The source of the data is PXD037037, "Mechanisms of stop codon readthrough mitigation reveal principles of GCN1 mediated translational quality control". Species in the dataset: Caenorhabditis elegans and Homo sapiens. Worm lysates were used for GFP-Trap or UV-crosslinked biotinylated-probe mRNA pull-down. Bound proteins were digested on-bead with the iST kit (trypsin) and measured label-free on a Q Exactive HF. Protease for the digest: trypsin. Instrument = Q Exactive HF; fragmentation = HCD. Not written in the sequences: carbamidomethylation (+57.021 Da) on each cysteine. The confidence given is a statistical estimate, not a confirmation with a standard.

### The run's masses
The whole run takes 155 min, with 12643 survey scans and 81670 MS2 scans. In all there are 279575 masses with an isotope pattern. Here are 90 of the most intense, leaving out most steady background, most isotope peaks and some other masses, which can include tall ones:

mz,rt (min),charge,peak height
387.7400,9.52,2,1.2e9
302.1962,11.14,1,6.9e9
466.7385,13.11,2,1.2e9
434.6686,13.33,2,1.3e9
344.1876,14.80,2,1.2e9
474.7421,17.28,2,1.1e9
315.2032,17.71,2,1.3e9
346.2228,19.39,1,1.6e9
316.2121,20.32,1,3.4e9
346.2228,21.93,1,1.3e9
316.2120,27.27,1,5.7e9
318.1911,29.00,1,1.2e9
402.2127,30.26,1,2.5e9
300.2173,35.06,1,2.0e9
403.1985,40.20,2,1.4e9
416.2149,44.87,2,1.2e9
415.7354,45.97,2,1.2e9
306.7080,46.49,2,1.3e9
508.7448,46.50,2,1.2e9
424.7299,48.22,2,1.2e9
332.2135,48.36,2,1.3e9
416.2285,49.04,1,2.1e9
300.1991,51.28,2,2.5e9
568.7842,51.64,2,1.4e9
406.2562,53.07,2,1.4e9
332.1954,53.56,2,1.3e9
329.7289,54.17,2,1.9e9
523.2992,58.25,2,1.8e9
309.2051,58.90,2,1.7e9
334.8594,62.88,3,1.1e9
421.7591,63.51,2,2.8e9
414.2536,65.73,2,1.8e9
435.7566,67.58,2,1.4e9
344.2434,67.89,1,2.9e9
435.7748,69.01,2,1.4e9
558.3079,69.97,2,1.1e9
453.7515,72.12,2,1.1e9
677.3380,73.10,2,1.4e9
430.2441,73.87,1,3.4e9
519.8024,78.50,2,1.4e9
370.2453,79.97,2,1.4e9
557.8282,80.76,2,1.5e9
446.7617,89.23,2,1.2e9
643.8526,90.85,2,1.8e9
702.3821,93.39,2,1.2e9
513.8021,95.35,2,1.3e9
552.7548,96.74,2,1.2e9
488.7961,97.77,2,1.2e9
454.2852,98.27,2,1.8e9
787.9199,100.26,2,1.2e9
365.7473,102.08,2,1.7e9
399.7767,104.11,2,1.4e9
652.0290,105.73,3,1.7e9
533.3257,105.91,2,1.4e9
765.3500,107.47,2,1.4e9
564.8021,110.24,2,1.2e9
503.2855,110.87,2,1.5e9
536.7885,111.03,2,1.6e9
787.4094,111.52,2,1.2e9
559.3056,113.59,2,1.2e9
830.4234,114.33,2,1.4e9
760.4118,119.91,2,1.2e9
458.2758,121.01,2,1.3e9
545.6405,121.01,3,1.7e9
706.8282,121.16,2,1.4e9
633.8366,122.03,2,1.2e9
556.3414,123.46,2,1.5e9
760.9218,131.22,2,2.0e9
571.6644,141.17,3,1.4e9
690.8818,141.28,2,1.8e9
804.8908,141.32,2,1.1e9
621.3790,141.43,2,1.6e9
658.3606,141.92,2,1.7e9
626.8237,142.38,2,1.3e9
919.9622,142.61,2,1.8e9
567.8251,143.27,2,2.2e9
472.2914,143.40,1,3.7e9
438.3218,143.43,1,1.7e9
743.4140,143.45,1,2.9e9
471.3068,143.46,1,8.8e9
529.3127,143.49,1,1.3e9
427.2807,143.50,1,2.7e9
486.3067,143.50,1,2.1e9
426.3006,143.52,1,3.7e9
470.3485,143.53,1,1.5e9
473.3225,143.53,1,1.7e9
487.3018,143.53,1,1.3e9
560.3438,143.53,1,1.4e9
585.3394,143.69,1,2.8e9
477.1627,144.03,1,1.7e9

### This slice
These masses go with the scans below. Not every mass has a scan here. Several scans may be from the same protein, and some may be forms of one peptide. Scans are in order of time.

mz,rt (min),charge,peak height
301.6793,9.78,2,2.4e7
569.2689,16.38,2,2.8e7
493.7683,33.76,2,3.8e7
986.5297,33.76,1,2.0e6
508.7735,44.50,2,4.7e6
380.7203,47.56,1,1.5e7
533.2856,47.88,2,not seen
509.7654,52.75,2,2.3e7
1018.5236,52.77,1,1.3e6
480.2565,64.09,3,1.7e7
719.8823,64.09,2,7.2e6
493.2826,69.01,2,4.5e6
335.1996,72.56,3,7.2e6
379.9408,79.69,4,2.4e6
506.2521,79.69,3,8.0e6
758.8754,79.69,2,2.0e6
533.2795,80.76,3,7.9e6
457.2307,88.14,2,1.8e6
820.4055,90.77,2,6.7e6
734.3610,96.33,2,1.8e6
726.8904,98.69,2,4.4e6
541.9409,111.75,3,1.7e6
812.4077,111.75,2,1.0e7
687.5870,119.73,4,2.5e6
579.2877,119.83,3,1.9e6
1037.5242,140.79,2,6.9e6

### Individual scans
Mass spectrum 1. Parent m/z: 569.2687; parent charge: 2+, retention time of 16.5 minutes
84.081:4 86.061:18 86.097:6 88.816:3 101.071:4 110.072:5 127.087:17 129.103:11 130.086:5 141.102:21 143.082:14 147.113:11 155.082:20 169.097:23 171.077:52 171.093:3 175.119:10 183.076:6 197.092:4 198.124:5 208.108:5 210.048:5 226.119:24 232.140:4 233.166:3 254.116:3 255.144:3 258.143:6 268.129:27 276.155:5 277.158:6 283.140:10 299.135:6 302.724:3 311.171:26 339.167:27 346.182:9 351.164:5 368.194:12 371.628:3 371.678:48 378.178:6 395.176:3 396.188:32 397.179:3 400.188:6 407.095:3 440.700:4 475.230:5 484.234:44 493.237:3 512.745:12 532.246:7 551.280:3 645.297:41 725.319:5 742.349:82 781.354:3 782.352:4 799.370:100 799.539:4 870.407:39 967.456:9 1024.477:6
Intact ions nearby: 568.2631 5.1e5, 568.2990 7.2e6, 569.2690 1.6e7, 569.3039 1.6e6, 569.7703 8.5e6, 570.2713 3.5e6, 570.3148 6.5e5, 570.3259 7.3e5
Candidates, best first: unidentified

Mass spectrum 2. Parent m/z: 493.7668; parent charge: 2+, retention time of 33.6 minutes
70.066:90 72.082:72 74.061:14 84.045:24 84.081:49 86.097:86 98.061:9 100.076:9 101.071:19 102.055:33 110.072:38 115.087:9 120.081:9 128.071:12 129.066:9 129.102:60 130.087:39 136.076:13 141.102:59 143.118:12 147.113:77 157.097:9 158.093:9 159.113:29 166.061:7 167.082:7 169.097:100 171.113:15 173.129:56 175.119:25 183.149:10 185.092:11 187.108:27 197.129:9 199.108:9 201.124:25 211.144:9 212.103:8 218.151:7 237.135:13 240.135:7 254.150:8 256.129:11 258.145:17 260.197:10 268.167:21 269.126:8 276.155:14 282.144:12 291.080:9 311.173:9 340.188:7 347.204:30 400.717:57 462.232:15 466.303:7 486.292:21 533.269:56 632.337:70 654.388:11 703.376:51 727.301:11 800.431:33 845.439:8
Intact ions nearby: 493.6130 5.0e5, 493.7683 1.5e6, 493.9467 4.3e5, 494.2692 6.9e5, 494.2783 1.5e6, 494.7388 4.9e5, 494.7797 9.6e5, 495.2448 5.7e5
Candidates, best first:
1. VSPAVADATR | 99%
Protein: Triosephosphate isomerase (tpi-1, Q10657)
Assigned peaks:
70.066 90 immonium P
72.082 72 immonium V
74.061 14 immonium T
84.045 24 ?
84.081 49 ?
86.097 86 ?
98.061 9 ?
100.076 9 ?
101.071 19 ?
102.055 33 ?
110.072 38 ?
115.087 9 ?
120.081 9 ?
128.071 12 ?
129.066 9 ?
129.102 60 ?
130.087 39 ?
136.076 13 ?
141.102 59 ?
143.118 12 int AV-CO
147.113 77 ?
157.097 9 int SP-CO
158.093 9 y1-NH3
159.113 29 a2
166.061 7 ?
167.082 7 int SP-H2O
169.097 100 b2-H2O
171.113 15 int AV
173.129 56 ?
175.119 25 y1
183.149 10 ?
185.092 11 int SP
187.108 27 b2
197.129 9 ?
199.108 9 ?
201.124 25 ?
211.144 9 ?
212.103 8 ?
218.151 7 ?
237.135 13 ?
240.135 7 ?
254.150 8 ?
256.129 11 int SPA
258.145 17 ?
260.197 10 ?
268.167 21 int PAV
269.126 8 ?
276.155 14 ?
282.144 12 ?
291.080 9 ?
311.173 9 ?
340.188 7 ?
347.204 30 y3
400.717 57 y8++
462.232 15 y4
466.303 7 ?
486.292 21 ?
533.269 56 y5
632.337 70 y6
654.388 11 ?
703.376 51 y7
727.301 11 ?
800.431 33 y8
845.439 8 ?

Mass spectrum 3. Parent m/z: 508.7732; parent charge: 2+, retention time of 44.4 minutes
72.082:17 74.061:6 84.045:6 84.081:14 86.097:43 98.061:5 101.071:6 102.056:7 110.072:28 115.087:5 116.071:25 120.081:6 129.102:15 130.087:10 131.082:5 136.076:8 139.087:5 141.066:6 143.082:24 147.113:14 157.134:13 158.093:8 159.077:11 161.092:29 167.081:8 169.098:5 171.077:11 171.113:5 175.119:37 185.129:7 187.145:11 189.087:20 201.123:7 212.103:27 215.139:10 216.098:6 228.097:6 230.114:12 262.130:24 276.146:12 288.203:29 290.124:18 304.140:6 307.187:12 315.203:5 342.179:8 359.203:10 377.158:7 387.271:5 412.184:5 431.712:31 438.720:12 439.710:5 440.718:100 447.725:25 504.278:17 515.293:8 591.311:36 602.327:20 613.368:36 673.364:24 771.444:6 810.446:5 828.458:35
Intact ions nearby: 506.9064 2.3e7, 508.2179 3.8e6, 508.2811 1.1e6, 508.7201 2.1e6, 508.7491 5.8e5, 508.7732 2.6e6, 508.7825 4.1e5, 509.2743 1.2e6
Candidates, best first:
1. STGGTPELVR | 99%
Protein: Low-density lipoprotein receptor-related protein (lrp-1, Q04833)
Assigned peaks:
72.082 17 immonium V
74.061 6 immonium T
84.045 6 immonium E-H2O
84.081 14 ?
86.097 43 immonium L/I
98.061 5 ?
101.071 6 ?
102.056 7 immonium E
110.072 28 ?
115.087 5 ?
116.071 25 ?
120.081 6 ?
129.102 15 ?
130.087 10 ?
131.082 5 ?
136.076 8 ?
139.087 5 ?
141.066 6 ?
143.082 24 ?
147.113 14 ?
157.134 13 ?
158.093 8 y1-NH3
159.077 11 ?
161.092 29 a2
167.081 8 ?
169.098 5 ?
171.077 11 b2-H2O
171.113 5 ?
175.119 37 y1
185.129 7 ?
187.145 11 ?
189.087 20 b2
201.123 7 ?
212.103 27 ?
215.139 10 ?
216.098 6 int TGG
228.097 6 b3-H2O
230.114 12 ?
262.130 24 ?
276.146 12 ?
288.203 29 ?
290.124 18 ?
304.140 6 ?
307.187 12 y5++
315.203 5 ?
342.179 8 ?
359.203 10 ?
377.158 7 ?
387.271 5 y3
412.184 5 ?
431.712 31 ?
438.720 12 ?
439.710 5 ?
440.718 100 ?
447.725 25 ?
504.278 17 ?
515.293 8 ?
591.311 36 ?
602.327 20 ?
613.368 36 y5
673.364 24 ?
771.444 6 y7
810.446 5 y8-H2O
828.458 35 y8

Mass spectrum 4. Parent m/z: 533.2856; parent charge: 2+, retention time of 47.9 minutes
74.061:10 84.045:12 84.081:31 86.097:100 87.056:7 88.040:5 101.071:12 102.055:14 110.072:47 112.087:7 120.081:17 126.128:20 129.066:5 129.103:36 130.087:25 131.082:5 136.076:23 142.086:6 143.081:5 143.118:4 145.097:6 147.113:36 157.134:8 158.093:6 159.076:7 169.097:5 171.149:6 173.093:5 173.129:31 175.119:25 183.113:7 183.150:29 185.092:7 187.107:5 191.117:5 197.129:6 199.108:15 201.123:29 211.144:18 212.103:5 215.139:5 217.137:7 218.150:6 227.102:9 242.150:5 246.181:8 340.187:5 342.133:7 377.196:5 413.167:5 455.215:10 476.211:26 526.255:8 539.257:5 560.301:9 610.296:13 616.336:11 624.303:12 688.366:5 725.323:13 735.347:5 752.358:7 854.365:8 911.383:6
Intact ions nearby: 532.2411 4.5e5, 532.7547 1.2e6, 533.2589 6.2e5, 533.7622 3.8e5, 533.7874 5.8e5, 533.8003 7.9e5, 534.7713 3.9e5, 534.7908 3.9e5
Candidates, best first:
1. LSLQSSM(+15.99)GVK | 99%
Protein: CYTH domain-containing protein (CELE_F35D11.4, Q20034)
Assigned peaks:
74.061 10 ?
84.045 12 immonium Q-NH3
84.081 31 immonium K-NH3
86.097 100 immonium L/I
87.056 7 ?
88.040 5 ?
101.071 12 immonium Q
102.055 14 ?
110.072 47 ?
112.087 7 ?
120.081 17 ?
126.128 20 ?
129.066 5 ?
129.103 36 y1-H2O
130.087 25 y1-NH3
131.082 5 ?
136.076 23 ?
142.086 6 ?
143.081 5 ?
143.118 4 ?
145.097 6 ?
147.113 36 y1
157.134 8 ?
158.093 6 ?
159.076 7 ?
169.097 5 ?
171.149 6 ?
173.093 5 ?
173.129 31 a2
175.119 25 ?
183.113 7 b2-H2O
183.150 29 ?
185.092 7 ?
187.107 5 ?
191.117 5 ?
197.129 6 ?
199.108 15 ?
201.123 29 b2
211.144 18 ?
212.103 5 ?
215.139 5 ?
217.137 7 ?
218.150 6 ?
227.102 9 ?
242.150 5 ?
246.181 8 y2
340.187 5 ?
342.133 7 ?
377.196 5 ?
413.167 5 ?
455.215 10 ?
476.211 26 ?
526.255 8 ?
539.257 5 ?
560.301 9 y6-CH4SO
610.296 13 ?
616.336 11 b6
624.303 12 y6
688.366 5 y7-CH4SO
725.323 13 ?
735.347 5 ?
752.358 7 y7
854.365 8 ?
911.383 6 ?

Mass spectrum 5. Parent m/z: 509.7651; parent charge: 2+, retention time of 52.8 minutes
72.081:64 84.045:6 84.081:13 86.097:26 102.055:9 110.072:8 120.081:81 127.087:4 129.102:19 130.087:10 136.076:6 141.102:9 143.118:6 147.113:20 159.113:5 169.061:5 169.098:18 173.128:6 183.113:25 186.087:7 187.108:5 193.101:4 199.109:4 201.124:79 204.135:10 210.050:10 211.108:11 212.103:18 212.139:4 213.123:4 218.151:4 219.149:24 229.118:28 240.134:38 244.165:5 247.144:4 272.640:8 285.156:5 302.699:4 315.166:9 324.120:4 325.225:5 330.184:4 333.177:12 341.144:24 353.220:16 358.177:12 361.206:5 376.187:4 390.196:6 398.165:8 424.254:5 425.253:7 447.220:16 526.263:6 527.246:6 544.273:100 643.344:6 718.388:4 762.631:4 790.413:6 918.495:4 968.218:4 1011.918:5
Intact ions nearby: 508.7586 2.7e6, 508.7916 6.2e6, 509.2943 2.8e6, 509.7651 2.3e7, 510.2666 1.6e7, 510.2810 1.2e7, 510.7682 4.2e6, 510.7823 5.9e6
Candidates, best first:
1. EVFVPNEGK | 99%
Protein: Cysteine--tRNA ligase, cytoplasmic (cars-1, O76618)
Assigned peaks:
72.081 64 immonium V
84.045 6 immonium E-H2O
84.081 13 immonium K-NH3
86.097 26 ?
102.055 9 a1
110.072 8 ?
120.081 81 immonium F
127.087 4 ?
129.102 19 y1-H2O
130.087 10 y1-NH3
136.076 6 ?
141.102 9 ?
143.118 6 ?
147.113 20 y1
159.113 5 ?
169.061 5 ?
169.098 18 ?
173.128 6 ?
183.113 25 ?
186.087 7 ?
187.108 5 y2-NH3
193.101 4 ?
199.109 4 ?
201.124 79 a2
204.135 10 y2
210.050 10 ?
211.108 11 b2-H2O
212.103 18 int PN
212.139 4 ?
213.123 4 ?
218.151 4 ?
219.149 24 int VF-CO
229.118 28 b2
240.134 38 ?
244.165 5 ?
247.144 4 int VF
272.640 8 y5++
285.156 5 ?
302.699 4 ?
315.166 9 y3-H2O
324.120 4 ?
325.225 5 ?
330.184 4 ?
333.177 12 y3
341.144 24 int PNE
353.220 16 ?
358.177 12 b3-H2O
361.206 5 ?
376.187 4 b3
390.196 6 ?
398.165 8 int PNEG
424.254 5 ?
425.253 7 ?
447.220 16 y4
526.263 6 y5-H2O
527.246 6 y5-NH3
544.273 100 y5
643.344 6 y6
718.388 4 ?
762.631 4 ?
790.413 6 y7
918.495 4 ?
968.218 4 ?
1011.918 5 ?

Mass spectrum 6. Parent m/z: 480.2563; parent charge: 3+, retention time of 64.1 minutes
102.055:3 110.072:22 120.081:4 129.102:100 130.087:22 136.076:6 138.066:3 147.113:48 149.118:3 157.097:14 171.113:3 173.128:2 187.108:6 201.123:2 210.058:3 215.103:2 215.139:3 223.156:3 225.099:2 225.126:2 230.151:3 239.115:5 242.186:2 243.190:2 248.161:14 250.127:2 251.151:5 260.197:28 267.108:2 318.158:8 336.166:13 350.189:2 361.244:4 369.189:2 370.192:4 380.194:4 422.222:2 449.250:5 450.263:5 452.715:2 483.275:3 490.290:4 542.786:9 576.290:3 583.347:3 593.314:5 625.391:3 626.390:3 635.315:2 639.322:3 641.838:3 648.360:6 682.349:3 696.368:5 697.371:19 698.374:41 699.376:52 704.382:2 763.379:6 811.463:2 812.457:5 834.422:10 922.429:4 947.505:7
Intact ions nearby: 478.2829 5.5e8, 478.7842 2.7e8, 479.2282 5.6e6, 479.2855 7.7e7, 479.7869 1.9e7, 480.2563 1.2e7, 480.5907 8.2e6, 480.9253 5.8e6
Candidates, best first:
1. GVPTHLADGTEITK | 99%
Protein: Cysteine--tRNA ligase, cytoplasmic (cars-1, O76618)
Assigned peaks:
102.055 3 immonium E
110.072 22 immonium H
120.081 4 ?
129.102 100 a2
130.087 22 y1-NH3
136.076 6 ?
138.066 3 ?
147.113 48 y1
149.118 3 ?
157.097 14 b2
171.113 3 ?
173.128 2 ?
187.108 6 ?
201.123 2 ?
210.058 3 ?
215.103 2 ?
215.139 3 int IT
223.156 3 int HL-CO
225.099 2 ?
225.126 2 ?
230.151 3 y2-H2O
239.115 5 int TH
242.186 2 ?
243.190 2 ?
248.161 14 y2
250.127 2 ?
251.151 5 int HL
260.197 28 ?
267.108 2 ?
318.158 8 int PTH-H2O
336.166 13 int PTH
350.189 2 ?
361.244 4 y3
369.189 2 ?
370.192 4 ?
380.194 4 ?
422.222 2 ?
449.250 5 int PTHL
450.263 5 ?
452.715 2 ?
483.275 3 ?
490.290 4 y4
542.786 9 y10++
576.290 3 ?
583.347 3 ?
593.314 5 y11++
625.391 3 ?
626.390 3 ?
635.315 2 int PTHLAD
639.322 3 ?
641.838 3 y12++
648.360 6 y6
682.349 3 ?
696.368 5 ?
697.371 19 ?
698.374 41 ?
699.376 52 ?
704.382 2 ?
763.379 6 y7
811.463 2 ?
812.457 5 ?
834.422 10 y8
922.429 4 ?
947.505 7 y9

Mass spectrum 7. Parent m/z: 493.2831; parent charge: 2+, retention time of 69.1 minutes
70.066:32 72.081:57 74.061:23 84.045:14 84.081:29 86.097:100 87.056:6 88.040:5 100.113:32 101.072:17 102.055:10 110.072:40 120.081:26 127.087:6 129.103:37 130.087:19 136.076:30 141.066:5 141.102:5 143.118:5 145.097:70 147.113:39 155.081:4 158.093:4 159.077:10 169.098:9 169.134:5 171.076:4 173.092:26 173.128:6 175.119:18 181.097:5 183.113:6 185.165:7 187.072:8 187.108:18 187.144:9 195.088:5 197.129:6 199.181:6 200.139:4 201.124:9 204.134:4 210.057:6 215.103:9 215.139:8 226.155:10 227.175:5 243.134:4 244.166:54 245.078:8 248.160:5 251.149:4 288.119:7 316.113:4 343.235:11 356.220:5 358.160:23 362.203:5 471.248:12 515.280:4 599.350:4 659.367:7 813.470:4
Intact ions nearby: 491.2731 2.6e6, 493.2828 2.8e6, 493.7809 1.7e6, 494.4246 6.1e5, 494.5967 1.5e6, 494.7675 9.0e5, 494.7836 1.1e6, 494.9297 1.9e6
Candidates, best first:
1. TADEIIVPK | 98%
Protein: Low-density lipoprotein receptor-related protein (lrp-1, Q04833)
Assigned peaks:
70.066 32 immonium P
72.081 57 immonium V
74.061 23 a1
84.045 14 immonium E-H2O
84.081 29 immonium K-NH3
86.097 100 immonium L/I
87.056 6 ?
88.040 5 immonium D
100.113 32 ?
101.072 17 ?
102.055 10 immonium E
110.072 40 ?
120.081 26 ?
127.087 6 ?
129.103 37 y1-H2O
130.087 19 y1-NH3
136.076 30 ?
141.066 5 ?
141.102 5 ?
143.118 5 ?
145.097 70 a2
147.113 39 y1
155.081 4 b2-H2O
158.093 4 ?
159.077 10 int AD-CO
169.098 9 ?
169.134 5 int VP-CO
171.076 4 ?
173.092 26 b2
173.128 6 ?
175.119 18 ?
181.097 5 ?
183.113 6 ?
185.165 7 ?
187.072 8 int AD
187.108 18 ?
187.144 9 ?
195.088 5 ?
197.129 6 int VP
199.181 6 int II-CO
200.139 4 ?
201.124 9 ?
204.134 4 ?
210.057 6 ?
215.103 9 ?
215.139 8 int EI-CO
226.155 10 y2-H2O
227.175 5 int II
243.134 4 int EI
244.166 54 y2
245.078 8 int DE
248.160 5 ?
251.149 4 ?
288.119 7 b3
316.113 4 int ADE
343.235 11 y3
356.220 5 int EII
358.160 23 int DEI
362.203 5 ?
471.248 12 int DEII
515.280 4 ?
599.350 4 ?
659.367 7 ?
813.470 4 y7

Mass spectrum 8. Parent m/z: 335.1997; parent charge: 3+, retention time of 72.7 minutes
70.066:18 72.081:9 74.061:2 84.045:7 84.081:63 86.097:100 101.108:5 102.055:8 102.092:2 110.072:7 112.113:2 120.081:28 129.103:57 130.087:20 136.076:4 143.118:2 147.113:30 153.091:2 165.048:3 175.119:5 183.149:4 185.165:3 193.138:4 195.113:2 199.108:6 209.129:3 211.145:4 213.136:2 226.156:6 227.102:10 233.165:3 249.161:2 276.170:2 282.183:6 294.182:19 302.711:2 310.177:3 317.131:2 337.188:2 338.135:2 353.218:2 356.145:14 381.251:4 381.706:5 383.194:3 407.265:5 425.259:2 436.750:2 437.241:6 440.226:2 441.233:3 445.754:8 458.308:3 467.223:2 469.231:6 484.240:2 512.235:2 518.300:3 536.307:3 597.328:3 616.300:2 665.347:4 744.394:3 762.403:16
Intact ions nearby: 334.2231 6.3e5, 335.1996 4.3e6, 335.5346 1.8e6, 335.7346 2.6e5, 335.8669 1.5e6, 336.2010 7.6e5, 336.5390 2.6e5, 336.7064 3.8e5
Candidates, best first:
1. IKPEELFK | 99%
Protein: Cysteine--tRNA ligase, cytoplasmic (cars-1, O76618)
Assigned peaks:
70.066 18 immonium P
72.081 9 ?
74.061 2 y1++
84.045 7 immonium E-H2O
84.081 63 immonium K-NH3
86.097 100 immonium L/I
101.108 5 immonium K
102.055 8 immonium E
102.092 2 ?
110.072 7 ?
112.113 2 ?
120.081 28 immonium F
129.103 57 y1-H2O
130.087 20 y1-NH3
136.076 4 ?
143.118 2 ?
147.113 30 y1
153.091 2 ?
165.048 3 ?
175.119 5 ?
183.149 4 ?
185.165 3 ?
193.138 4 ?
195.113 2 ?
199.108 6 int PE-CO
209.129 3 ?
211.145 4 ?
213.136 2 ?
226.156 6 int KP
227.102 10 int PE
233.165 3 ?
249.161 2 ?
276.170 2 y2-H2O
282.183 6 ?
294.182 19 y2
302.711 2 ?
310.177 3 ?
317.131 2 ?
337.188 2 ?
338.135 2 int PEE-H2O
353.218 2 ?
356.145 14 int PEE
381.251 4 ?
381.706 5 y6++
383.194 3 ?
407.265 5 y3
425.259 2 ?
436.750 2 y7-H2O++
437.241 6 y7-NH3++
440.226 2 ?
441.233 3 ?
445.754 8 y7++
458.308 3 ?
467.223 2 ?
469.231 6 int PEEL
484.240 2 int KPEE
512.235 2 ?
518.300 3 y4-H2O
536.307 3 y4
597.328 3 b5
616.300 2 int PEELF
665.347 4 y5
744.394 3 y6-H2O
762.403 16 y6

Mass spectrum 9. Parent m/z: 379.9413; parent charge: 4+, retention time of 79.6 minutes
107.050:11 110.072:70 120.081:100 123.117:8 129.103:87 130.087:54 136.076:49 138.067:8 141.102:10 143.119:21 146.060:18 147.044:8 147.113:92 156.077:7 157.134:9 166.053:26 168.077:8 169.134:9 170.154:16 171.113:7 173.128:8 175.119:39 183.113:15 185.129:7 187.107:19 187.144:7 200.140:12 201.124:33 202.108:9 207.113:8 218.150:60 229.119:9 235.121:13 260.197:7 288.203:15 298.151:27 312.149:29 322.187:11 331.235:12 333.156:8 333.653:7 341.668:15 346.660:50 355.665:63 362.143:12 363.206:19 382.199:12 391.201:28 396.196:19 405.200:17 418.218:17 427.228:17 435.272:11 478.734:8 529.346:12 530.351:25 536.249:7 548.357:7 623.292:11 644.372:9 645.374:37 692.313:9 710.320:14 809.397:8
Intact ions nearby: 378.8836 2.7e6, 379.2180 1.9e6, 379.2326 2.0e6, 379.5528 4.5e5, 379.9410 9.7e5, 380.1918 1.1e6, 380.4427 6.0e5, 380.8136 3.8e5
Candidates, best first:
1. DVRDHSVFDDLAK | 99%
Protein: Cysteine--tRNA ligase, cytoplasmic (cars-1, O76618)
Assigned peaks:
107.050 11 ?
110.072 70 immonium H
120.081 100 immonium F
123.117 8 ?
129.103 87 y1-H2O
130.087 54 y1-NH3
136.076 49 ?
138.067 8 ?
141.102 10 ?
143.119 21 ?
146.060 18 ?
147.044 8 ?
147.113 92 y1
156.077 7 ?
157.134 9 int LA-CO
166.053 26 ?
168.077 8 ?
169.134 9 ?
170.154 16 ?
171.113 7 ?
173.128 8 ?
175.119 39 ?
183.113 15 ?
185.129 7 int LA
187.107 19 a2
187.144 7 ?
200.140 12 y2-H2O
201.124 33 y2-NH3
202.108 9 ?
207.113 8 ?
218.150 60 y2
229.119 9 int DL
235.121 13 ?
260.197 7 ?
288.203 15 ?
298.151 27 ?
312.149 29 b5++
322.187 11 ?
331.235 12 y3
333.156 8 ?
333.653 7 ?
341.668 15 ?
346.660 50 b6-H2O++
355.665 63 b6++
362.143 12 ?
363.206 19 ?
382.199 12 ?
391.201 28 ?
396.196 19 b7-H2O++
405.200 17 b7++
418.218 17 ?
427.228 17 ?
435.272 11 ?
478.734 8 b8++
529.346 12 ?
530.351 25 ?
536.249 7 b9++
548.357 7 ?
623.292 11 b5
644.372 9 ?
645.374 37 ?
692.313 9 b6-H2O
710.320 14 b6
809.397 8 b7

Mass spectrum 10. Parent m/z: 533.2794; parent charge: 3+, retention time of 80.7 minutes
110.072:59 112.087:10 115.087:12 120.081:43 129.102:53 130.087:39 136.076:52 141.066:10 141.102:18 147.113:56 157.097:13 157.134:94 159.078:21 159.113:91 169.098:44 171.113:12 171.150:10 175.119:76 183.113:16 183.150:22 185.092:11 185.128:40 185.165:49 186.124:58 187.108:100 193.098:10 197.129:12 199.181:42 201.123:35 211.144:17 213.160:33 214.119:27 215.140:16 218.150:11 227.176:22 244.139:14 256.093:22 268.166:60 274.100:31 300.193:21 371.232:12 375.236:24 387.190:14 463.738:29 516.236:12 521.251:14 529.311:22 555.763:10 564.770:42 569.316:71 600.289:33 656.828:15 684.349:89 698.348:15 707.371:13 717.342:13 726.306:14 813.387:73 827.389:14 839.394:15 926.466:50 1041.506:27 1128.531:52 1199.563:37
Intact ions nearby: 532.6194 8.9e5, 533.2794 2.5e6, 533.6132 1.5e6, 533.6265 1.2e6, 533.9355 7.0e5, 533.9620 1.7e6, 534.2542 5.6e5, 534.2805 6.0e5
Candidates, best first:
1. VSVLASDLEDGHTVR | 99%
Protein: Low-density lipoprotein receptor-related protein (lrp-1, Q04833)
Assigned peaks:
110.072 59 immonium H
112.087 10 immonium R-NH3
115.087 12 ?
120.081 43 ?
129.102 53 ?
130.087 39 ?
136.076 52 ?
141.066 10 int AS-H2O
141.102 18 ?
147.113 56 ?
157.097 13 ?
157.134 94 int LA-CO
159.078 21 int AS
159.113 91 a2
169.098 44 b2-H2O
171.113 12 ?
171.150 10 ?
175.119 76 y1
183.113 16 int TV-H2O
183.150 22 ?
185.092 11 ?
185.128 40 int LA
185.165 49 int VL-CO
186.124 58 ?
187.108 100 b2
193.098 10 ?
197.129 12 ?
199.181 42 ?
201.123 35 int TV
211.144 17 ?
213.160 33 int VL
214.119 27 ?
215.140 16 ?
218.150 11 ?
227.176 22 ?
244.139 14 ?
256.093 22 ?
268.166 60 b3-H2O
274.100 31 ?
300.193 21 int SVL
371.232 12 int SVLA
375.236 24 y3
387.190 14 int LASD
463.738 29 y8++
516.236 12 ?
521.251 14 y9++
529.311 22 ?
555.763 10 y10-H2O++
564.770 42 y10++
569.316 71 y5
600.289 33 y11++
656.828 15 y12++
684.349 89 y6
698.348 15 ?
707.371 13 ?
717.342 13 ?
726.306 14 ?
813.387 73 y7
827.389 14 ?
839.394 15 ?
926.466 50 y8
1041.506 27 y9
1128.531 52 y10
1199.563 37 y11

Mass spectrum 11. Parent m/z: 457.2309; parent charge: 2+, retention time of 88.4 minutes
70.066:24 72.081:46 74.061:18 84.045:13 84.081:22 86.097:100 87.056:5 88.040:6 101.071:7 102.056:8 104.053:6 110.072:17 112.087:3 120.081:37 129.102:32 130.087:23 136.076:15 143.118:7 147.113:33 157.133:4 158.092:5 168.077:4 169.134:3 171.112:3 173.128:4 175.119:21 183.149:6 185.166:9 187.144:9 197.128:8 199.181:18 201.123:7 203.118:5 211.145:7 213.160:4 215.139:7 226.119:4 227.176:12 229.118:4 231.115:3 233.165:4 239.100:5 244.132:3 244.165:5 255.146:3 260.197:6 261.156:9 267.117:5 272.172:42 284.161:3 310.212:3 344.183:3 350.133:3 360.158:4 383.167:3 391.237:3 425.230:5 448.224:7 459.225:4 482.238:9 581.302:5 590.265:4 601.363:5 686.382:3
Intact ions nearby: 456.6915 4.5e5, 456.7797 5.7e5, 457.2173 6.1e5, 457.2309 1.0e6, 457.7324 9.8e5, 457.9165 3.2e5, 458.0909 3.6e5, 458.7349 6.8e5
Candidates, best first:
1. M(+15.99)FEVMIK | 75%
2. MFEVM(+15.99)IK | 15%
Protein: Cysteine--tRNA ligase, cytoplasmic (cars-1, O76618)
Assigned peaks (first sequence):
70.066 24 ?
72.081 46 immonium V
74.061 18 ?
84.045 13 immonium E-H2O
84.081 22 immonium K-NH3
86.097 100 immonium L/I
87.056 5 ?
88.040 6 ?
101.071 7 ?
102.056 8 immonium E
104.053 6 immonium M
110.072 17 ?
112.087 3 ?
120.081 37 immonium F
129.102 32 y1-H2O
130.087 23 y1-NH3
136.076 15 ?
143.118 7 ?
147.113 33 y1
157.133 4 ?
158.092 5 ?
168.077 4 ?
169.134 3 ?
171.112 3 ?
173.128 4 ?
175.119 21 ?
183.149 6 ?
185.166 9 ?
187.144 9 ?
197.128 8 ?
199.181 18 ?
201.123 7 ?
203.118 5 ?
211.145 7 ?
213.160 4 ?
215.139 7 ?
226.119 4 ?
227.176 12 ?
229.118 4 ?
231.115 3 b2-CH4SO
233.165 4 ?
239.100 5 ?
244.132 3 ?
244.165 5 ?
255.146 3 ?
260.197 6 y2
261.156 9 ?
267.117 5 a2
272.172 42 ?
284.161 3 ?
310.212 3 ?
344.183 3 ?
350.133 3 ?
360.158 4 b3-CH4SO
383.167 3 ?
391.237 3 y3
425.230 5 p-CH4SO++
448.224 7 p-H2O++
459.225 4 b4-CH4SO
482.238 9 ?
581.302 5 ?
590.265 4 b5-CH4SO
601.363 5 ?
686.382 3 ?

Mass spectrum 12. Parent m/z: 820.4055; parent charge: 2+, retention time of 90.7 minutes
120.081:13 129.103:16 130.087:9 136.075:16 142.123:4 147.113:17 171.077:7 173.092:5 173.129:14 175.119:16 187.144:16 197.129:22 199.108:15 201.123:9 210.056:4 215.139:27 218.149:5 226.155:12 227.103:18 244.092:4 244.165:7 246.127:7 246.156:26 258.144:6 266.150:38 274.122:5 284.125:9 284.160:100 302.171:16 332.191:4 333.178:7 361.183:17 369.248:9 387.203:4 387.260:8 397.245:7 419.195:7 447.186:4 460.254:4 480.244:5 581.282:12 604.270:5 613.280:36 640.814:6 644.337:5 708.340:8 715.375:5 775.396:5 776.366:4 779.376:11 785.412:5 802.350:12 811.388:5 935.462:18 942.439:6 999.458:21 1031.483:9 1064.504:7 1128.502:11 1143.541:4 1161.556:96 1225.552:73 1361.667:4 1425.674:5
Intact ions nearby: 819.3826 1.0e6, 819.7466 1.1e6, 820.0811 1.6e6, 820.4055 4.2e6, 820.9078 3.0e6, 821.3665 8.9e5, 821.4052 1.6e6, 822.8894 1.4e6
Candidates, best first:
1. ITSLPEGYATM(+15.99)VGER | 99%
Protein: Heavy metal tolerance factor 1 (hmt-1, G5EFD4)
Assigned peaks:
120.081 13 ?
129.103 16 ?
130.087 9 ?
136.075 16 immonium Y
142.123 4 ?
147.113 17 ?
171.077 7 ?
173.092 5 int AT
173.129 14 int SL-CO
175.119 16 y1
187.144 16 a2
197.129 22 b2-H2O
199.108 15 int PE-CO
201.123 9 int SL
210.056 4 ?
215.139 27 b2
218.149 5 ?
226.155 12 ?
227.103 18 int PE
244.092 4 ?
244.165 7 ?
246.127 7 ?
246.156 26 ?
258.144 6 ?
266.150 38 ?
274.122 5 ?
284.125 9 int PEG
284.160 100 b3-H2O
302.171 16 b3
332.191 4 ?
333.178 7 ?
361.183 17 y3
369.248 9 ?
387.203 4 ?
387.260 8 ?
397.245 7 b4-H2O
419.195 7 int ATM(+15.99)V
447.186 4 int PEGY
460.254 4 y4
480.244 5 ?
581.282 12 y11-CH4SO++
604.270 5 y11-H2O++
613.280 36 y11++
640.814 6 ?
644.337 5 y6-CH4SO
708.340 8 y6
715.375 5 y7-CH4SO
775.396 5 ?
776.366 4 ?
779.376 11 y7
785.412 5 ?
802.350 12 ?
811.388 5 p-H2O++
935.462 18 y9-CH4SO
942.439 6 y8
999.458 21 y9
1031.483 9 ?
1064.504 7 y10-CH4SO
1128.502 11 y10
1143.541 4 ?
1161.556 96 y11-CH4SO
1225.552 73 y11
1361.667 4 y13-CH4SO
1425.674 5 y13

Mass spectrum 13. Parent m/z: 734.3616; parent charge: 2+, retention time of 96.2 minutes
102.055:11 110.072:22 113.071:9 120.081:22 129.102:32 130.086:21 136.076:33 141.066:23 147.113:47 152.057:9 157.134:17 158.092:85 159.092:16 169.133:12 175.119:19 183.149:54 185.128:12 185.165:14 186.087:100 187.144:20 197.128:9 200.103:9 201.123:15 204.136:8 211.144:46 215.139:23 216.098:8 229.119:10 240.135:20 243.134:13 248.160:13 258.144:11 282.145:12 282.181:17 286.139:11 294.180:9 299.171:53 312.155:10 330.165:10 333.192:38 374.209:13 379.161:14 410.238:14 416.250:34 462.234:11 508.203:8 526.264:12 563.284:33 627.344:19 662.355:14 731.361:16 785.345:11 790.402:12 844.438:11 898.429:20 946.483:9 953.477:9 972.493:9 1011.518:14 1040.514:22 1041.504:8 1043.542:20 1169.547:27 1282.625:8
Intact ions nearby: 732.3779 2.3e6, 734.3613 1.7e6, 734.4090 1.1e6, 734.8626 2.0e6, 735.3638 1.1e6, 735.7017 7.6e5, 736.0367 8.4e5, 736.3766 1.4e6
Candidates, best first:
1. NAIESYQVTEWK | 99%
Protein: Heavy metal tolerance factor 1 (hmt-1, G5EFD4)
Assigned peaks:
102.055 11 immonium E
110.072 22 ?
113.071 9 ?
120.081 22 ?
129.102 32 y1-H2O
130.086 21 y1-NH3
136.076 33 immonium Y
141.066 23 ?
147.113 47 y1
152.057 9 ?
157.134 17 int AI-CO
158.092 85 a2
159.092 16 immonium W
169.133 12 ?
175.119 19 ?
183.149 54 ?
185.128 12 int AI
185.165 14 ?
186.087 100 b2
187.144 20 ?
197.128 9 ?
200.103 9 ?
201.123 15 int VT
204.136 8 ?
211.144 46 ?
215.139 23 int IE-CO
216.098 8 ?
229.119 10 ?
240.135 20 ?
243.134 13 int IE
248.160 13 ?
258.144 11 ?
282.145 12 b3-NH3
282.181 17 ?
286.139 11 ?
294.180 9 ?
299.171 53 b3
312.155 10 int IES-H2O
330.165 10 int IES
333.192 38 y2
374.209 13 ?
379.161 14 int SYQ
410.238 14 ?
416.250 34 ?
462.234 11 y3
508.203 8 int ESYQ
526.264 12 ?
563.284 33 y4
627.344 19 ?
662.355 14 y5
731.361 16 ?
785.345 11 ?
790.402 12 y6
844.438 11 ?
898.429 20 ?
946.483 9 ?
953.477 9 y7
972.493 9 ?
1011.518 14 ?
1040.514 22 y8
1041.504 8 ?
1043.542 20 ?
1169.547 27 y9
1282.625 8 y10

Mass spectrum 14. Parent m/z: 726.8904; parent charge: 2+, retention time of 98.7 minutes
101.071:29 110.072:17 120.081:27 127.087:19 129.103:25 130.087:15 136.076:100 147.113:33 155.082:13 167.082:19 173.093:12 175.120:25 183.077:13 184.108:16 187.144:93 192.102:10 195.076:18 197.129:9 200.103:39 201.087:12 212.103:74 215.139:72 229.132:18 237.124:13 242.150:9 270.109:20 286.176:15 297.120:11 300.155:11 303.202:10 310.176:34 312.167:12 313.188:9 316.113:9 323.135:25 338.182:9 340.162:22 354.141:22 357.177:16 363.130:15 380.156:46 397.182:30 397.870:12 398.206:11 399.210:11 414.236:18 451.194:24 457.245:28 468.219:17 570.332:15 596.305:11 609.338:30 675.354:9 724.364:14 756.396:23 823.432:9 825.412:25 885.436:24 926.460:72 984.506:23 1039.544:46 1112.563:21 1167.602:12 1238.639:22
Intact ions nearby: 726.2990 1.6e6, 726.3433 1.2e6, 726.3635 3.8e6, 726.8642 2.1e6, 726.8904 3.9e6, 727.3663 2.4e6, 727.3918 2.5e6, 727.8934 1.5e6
Candidates, best first:
1. TLAQITTDSAIYR | 99%
Protein: Low-density lipoprotein receptor-related protein (lrp-1, Q04833)
Assigned peaks:
101.071 29 immonium Q
110.072 17 ?
120.081 27 ?
127.087 19 ?
129.103 25 ?
130.087 15 ?
136.076 100 immonium Y
147.113 33 ?
155.082 13 ?
167.082 19 ?
173.093 12 ?
175.120 25 y1
183.077 13 ?
184.108 16 ?
187.144 93 a2
192.102 10 ?
195.076 18 ?
197.129 9 b2-H2O
200.103 39 ?
201.087 12 ?
212.103 74 ?
215.139 72 b2
229.132 18 ?
237.124 13 ?
242.150 9 ?
270.109 20 ?
286.176 15 b3
297.120 11 ?
300.155 11 ?
303.202 10 ?
310.176 34 ?
312.167 12 ?
313.188 9 int LAQ
316.113 9 ?
323.135 25 ?
338.182 9 y2
340.162 22 ?
354.141 22 ?
357.177 16 ?
363.130 15 ?
380.156 46 ?
397.182 30 ?
397.870 12 ?
398.206 11 ?
399.210 11 ?
414.236 18 b4
451.194 24 ?
457.245 28 ?
468.219 17 ?
570.332 15 ?
596.305 11 ?
609.338 30 y5
675.354 9 ?
724.364 14 y6
756.396 23 ?
823.432 9 ?
825.412 25 y7
885.436 24 ?
926.460 72 y8
984.506 23 b10-H2O
1039.544 46 y9
1112.563 21 ?
1167.602 12 y10
1238.639 22 y11

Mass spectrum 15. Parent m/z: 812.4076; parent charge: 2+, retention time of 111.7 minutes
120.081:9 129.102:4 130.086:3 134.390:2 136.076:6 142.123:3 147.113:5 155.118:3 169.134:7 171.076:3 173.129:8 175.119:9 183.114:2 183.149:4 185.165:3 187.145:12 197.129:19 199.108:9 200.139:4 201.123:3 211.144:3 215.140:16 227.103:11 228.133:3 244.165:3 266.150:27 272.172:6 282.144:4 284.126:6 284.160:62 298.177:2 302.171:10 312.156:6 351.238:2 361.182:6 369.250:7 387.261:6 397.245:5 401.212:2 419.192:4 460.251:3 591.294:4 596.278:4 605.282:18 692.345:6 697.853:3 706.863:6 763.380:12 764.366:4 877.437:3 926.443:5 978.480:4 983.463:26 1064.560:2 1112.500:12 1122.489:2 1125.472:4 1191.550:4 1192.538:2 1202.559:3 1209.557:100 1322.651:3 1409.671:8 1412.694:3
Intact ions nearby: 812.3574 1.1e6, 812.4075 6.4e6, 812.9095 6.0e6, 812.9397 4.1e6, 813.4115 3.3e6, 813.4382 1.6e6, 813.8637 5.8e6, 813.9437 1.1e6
Against scan 12, the neutral mass is about 16.00 Da lighter. Shared peaks include that scan's b2, b3, y1, y3 and y4. Moved by the same mass: scan 12's y6 to 692.35, y7 to 763.38, y8 to 926.44, y9 to 983.46, y10 to 1112.50.
Candidates, best first:
1. ITSLPEGYATMVGER | 99%
Protein: Heavy metal tolerance factor 1 (hmt-1, G5EFD4)
Assigned peaks:
120.081 9 ?
129.102 4 ?
130.086 3 ?
134.390 2 ?
136.076 6 immonium Y
142.123 3 ?
147.113 5 ?
155.118 3 ?
169.134 7 ?
171.076 3 ?
173.129 8 int SL-CO
175.119 9 y1
183.114 2 int SL-H2O
183.149 4 int LP-CO
185.165 3 ?
187.145 12 a2
197.129 19 b2-H2O
199.108 9 int PE-CO
200.139 4 ?
201.123 3 int SL
211.144 3 int LP
215.140 16 b2
227.103 11 int PE
228.133 3 ?
244.165 3 ?
266.150 27 ?
272.172 6 ?
282.144 4 ?
284.126 6 int PEG
284.160 62 b3-H2O
298.177 2 int SLP
302.171 10 b3
312.156 6 ?
351.238 2 ?
361.182 6 y3
369.250 7 ?
387.261 6 ?
397.245 5 b4-H2O
401.212 2 ?
419.192 4 ?
460.251 3 y4
591.294 4 y5
596.278 4 y11-H2O++
605.282 18 y11++
692.345 6 y6
697.853 3 ?
706.863 6 ?
763.380 12 y7
764.366 4 ?
877.437 3 ?
926.443 5 y8
978.480 4 ?
983.463 26 y9
1064.560 2 ?
1112.500 12 y10
1122.489 2 ?
1125.472 4 ?
1191.550 4 y11-H2O
1192.538 2 y11-NH3
1202.559 3 ?
1209.557 100 y11
1322.651 3 y12
1409.671 8 y13
1412.694 3 ?

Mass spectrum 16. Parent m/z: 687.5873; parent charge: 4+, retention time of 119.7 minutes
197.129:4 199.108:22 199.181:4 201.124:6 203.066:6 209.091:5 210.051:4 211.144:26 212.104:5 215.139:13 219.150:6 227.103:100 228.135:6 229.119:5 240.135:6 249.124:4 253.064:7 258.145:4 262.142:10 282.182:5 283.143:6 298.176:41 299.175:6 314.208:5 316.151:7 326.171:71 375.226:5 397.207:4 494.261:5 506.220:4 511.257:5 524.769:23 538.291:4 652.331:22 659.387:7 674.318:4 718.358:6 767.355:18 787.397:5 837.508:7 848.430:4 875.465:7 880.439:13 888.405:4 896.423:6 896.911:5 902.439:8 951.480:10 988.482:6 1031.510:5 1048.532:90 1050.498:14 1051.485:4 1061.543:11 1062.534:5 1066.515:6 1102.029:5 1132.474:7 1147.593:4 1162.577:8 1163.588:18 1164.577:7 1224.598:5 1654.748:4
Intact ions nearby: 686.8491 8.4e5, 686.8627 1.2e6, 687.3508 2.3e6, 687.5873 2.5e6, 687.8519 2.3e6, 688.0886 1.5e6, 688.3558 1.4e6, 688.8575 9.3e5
Candidates, best first:
1. SDIASAAGVALHGQNMYWTDNRLEK | 90%
Protein: Low-density lipoprotein receptor-related protein (lrp-1, Q04833)
Assigned peaks:
197.129 4 ?
199.108 22 ?
199.181 4 ?
201.124 6 ?
203.066 6 b2
209.091 5 ?
210.051 4 ?
211.144 26 ?
212.104 5 ?
215.139 13 ?
219.150 6 ?
227.103 100 ?
228.135 6 ?
229.119 5 ?
240.135 6 ?
249.124 4 ?
253.064 7 ?
258.145 4 y2-H2O
262.142 10 ?
282.182 5 ?
283.143 6 ?
298.176 41 ?
299.175 6 ?
314.208 5 ?
316.151 7 b3
326.171 71 ?
375.226 5 ?
397.207 4 ?
494.261 5 ?
506.220 4 ?
511.257 5 ?
524.769 23 ?
538.291 4 ?
652.331 22 ?
659.387 7 y5
674.318 4 ?
718.358 6 ?
767.355 18 ?
787.397 5 ?
837.508 7 ?
848.430 4 ?
875.465 7 y7
880.439 13 ?
888.405 4 ?
896.423 6 y14++
896.911 5 ?
902.439 8 ?
951.480 10 ?
988.482 6 y16++
1031.510 5 ?
1048.532 90 ?
1050.498 14 ?
1051.485 4 ?
1061.543 11 y8
1062.534 5 ?
1066.515 6 y18++
1102.029 5 y19++
1132.474 7 ?
1147.593 4 ?
1162.577 8 ?
1163.588 18 ?
1164.577 7 ?
1224.598 5 y9
1654.748 4 y13

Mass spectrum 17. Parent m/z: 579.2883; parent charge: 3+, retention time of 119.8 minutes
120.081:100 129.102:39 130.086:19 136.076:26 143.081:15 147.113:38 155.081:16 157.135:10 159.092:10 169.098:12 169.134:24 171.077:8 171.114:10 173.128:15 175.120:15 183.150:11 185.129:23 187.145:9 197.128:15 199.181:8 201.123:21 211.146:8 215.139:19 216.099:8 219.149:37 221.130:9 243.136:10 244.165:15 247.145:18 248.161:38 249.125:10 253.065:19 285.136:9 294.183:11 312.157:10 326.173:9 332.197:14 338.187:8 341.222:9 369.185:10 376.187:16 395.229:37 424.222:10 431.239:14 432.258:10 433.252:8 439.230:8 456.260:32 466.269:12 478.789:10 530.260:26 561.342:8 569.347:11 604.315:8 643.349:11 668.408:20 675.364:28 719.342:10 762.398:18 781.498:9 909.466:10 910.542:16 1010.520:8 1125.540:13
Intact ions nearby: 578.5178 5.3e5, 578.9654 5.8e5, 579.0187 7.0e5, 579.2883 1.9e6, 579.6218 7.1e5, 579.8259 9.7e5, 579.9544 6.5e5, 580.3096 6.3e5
Candidates, best first:
1. AAQSGPVDTFSPFHFK | 99%
Protein: GTF3C1 extended winged-helix domain-containing protein (tftc-1, U4PBT1)
Assigned peaks:
120.081 100 immonium F
129.102 39 y1-H2O
130.086 19 y1-NH3
136.076 26 ?
143.081 15 b2
147.113 38 y1
155.081 16 ?
157.135 10 ?
159.092 10 ?
169.098 12 ?
169.134 24 ?
171.077 8 ?
171.114 10 ?
173.128 15 ?
175.120 15 ?
183.150 11 ?
185.129 23 ?
187.145 9 ?
197.128 15 ?
199.181 8 ?
201.123 21 ?
211.146 8 ?
215.139 19 ?
216.099 8 ?
219.149 37 ?
221.130 9 ?
243.136 10 ?
244.165 15 ?
247.145 18 ?
248.161 38 ?
249.125 10 ?
253.065 19 ?
285.136 9 ?
294.183 11 y2
312.157 10 int PVD
326.173 9 ?
332.197 14 ?
338.187 8 y5++
341.222 9 ?
369.185 10 ?
376.187 16 ?
395.229 37 ?
424.222 10 ?
431.239 14 y3
432.258 10 ?
433.252 8 ?
439.230 8 ?
456.260 32 ?
466.269 12 ?
478.789 10 ?
530.260 26 ?
561.342 8 ?
569.347 11 ?
604.315 8 ?
643.349 11 ?
668.408 20 ?
675.364 28 y5
719.342 10 ?
762.398 18 y6
781.498 9 ?
909.466 10 y7
910.542 16 ?
1010.520 8 y8
1125.540 13 y9

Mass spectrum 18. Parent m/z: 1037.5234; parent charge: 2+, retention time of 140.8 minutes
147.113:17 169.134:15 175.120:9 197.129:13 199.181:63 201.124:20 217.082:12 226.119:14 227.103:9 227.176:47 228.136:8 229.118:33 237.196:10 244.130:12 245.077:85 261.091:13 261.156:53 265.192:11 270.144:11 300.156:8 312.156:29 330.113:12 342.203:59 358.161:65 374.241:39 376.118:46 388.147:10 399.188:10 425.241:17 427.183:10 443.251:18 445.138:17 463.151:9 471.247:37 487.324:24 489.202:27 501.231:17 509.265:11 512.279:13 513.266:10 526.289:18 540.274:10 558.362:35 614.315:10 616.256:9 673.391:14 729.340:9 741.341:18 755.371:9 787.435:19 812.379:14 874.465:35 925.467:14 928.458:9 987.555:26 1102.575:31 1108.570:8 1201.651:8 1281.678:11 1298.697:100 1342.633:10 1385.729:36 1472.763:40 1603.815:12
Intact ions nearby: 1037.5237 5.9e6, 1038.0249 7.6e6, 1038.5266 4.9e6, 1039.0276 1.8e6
Candidates, best first:
1. ILDEMSSPVDLSNDALLNK | 99%
Protein: T-complex protein 1 subunit delta (cct-4, P47208)
Assigned peaks:
147.113 17 y1
169.134 15 int PV-CO
175.120 9 ?
197.129 13 int PV
199.181 63 a2
201.124 20 int LS
217.082 12 int DE-CO
226.119 14 ?
227.103 9 ?
227.176 47 b2
228.136 8 int LN
229.118 33 int LD
237.196 10 ?
244.130 12 y2-NH3
245.077 85 int DE
261.091 13 int EM
261.156 53 y2
265.192 11 ?
270.144 11 ?
300.156 8 int DAL
312.156 29 int PVD
330.113 12 ?
342.203 59 b3
358.161 65 int LDE
374.241 39 y3
376.118 46 int DEM
388.147 10 int SNDA
399.188 10 int SPVD
425.241 17 int PVDL
427.183 10 ?
443.251 18 a4
445.138 17 ?
463.151 9 int DEMS
471.247 37 b4
487.324 24 y4
489.202 27 int LDEM
501.231 17 ?
509.265 11 ?
512.279 13 ?
513.266 10 ?
526.289 18 ?
540.274 10 ?
558.362 35 y5
614.315 10 ?
616.256 9 ?
673.391 14 y6
729.340 9 ?
741.341 18 ?
755.371 9 ?
787.435 19 y7
812.379 14 ?
874.465 35 y8
925.467 14 ?
928.458 9 ?
987.555 26 y9
1102.575 31 y10
1108.570 8 ?
1201.651 8 y11
1281.678 11 y12-NH3
1298.697 100 y12
1342.633 10 ?
1385.729 36 y13
1472.763 40 y14
1603.815 12 y15

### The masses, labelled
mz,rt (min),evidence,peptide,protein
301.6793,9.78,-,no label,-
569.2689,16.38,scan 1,no label,-
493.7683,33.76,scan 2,VSPAVADATR,tpi-1
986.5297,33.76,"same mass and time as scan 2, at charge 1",VSPAVADATR,tpi-1
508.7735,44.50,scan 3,STGGTPELVR,lrp-1
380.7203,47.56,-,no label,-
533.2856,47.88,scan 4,LSLQSSM(+15.99)GVK,CYTH domain-containing protein (Q20034)
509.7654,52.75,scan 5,EVFVPNEGK,cars-1
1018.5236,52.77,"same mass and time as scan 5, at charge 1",EVFVPNEGK,cars-1
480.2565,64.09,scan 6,GVPTHLADGTEITK,cars-1
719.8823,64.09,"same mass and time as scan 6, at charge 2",GVPTHLADGTEITK,cars-1
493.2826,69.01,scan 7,TADEIIVPK,lrp-1
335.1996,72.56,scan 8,IKPEELFK,cars-1
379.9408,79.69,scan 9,DVRDHSVFDDLAK,cars-1
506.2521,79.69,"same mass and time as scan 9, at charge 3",DVRDHSVFDDLAK,cars-1
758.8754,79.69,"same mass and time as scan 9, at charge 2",DVRDHSVFDDLAK,cars-1
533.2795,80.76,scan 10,VSVLASDLEDGHTVR,lrp-1
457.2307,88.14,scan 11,M(+15.99)FEVMIK (site uncertain),cars-1
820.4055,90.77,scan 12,ITSLPEGYATM(+15.99)VGER,hmt-1
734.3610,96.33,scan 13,NAIESYQVTEWK,hmt-1
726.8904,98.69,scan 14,TLAQITTDSAIYR,lrp-1
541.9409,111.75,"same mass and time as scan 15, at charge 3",ITSLPEGYATMVGER,hmt-1
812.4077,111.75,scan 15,ITSLPEGYATMVGER,hmt-1
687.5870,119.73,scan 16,SDIASAAGVALHGQNMYWTDNRLEK,lrp-1
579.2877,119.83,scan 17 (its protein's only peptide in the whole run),AAQSGPVDTFSPFHFK,tftc-1 (rests on one peptide)
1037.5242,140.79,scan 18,ILDEMSSPVDLSNDALLNK,cct-4

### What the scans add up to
- Scans 3, 7, 10, 14 and 16: 5 peptides of Low-density lipoprotein receptor-related protein (lrp-1, Q04833). These scans cover residues 1852-1864, 2321-2355, 4451-4465 and 4709-4717 of its 4753 residues.
- Scans 5, 6, 8, 9 and 11: 5 peptides of Cysteine--tRNA ligase, cytoplasmic (cars-1, O76618). These scans cover residues 195-203, 308-314, 361-373, 855-862 and 877-890 of its 909 residues.
- Scans 12, 13 and 15: 2 peptides of Heavy metal tolerance factor 1 (hmt-1, G5EFD4). These scans cover residues 437-448 and 669-683 of its 801 residues.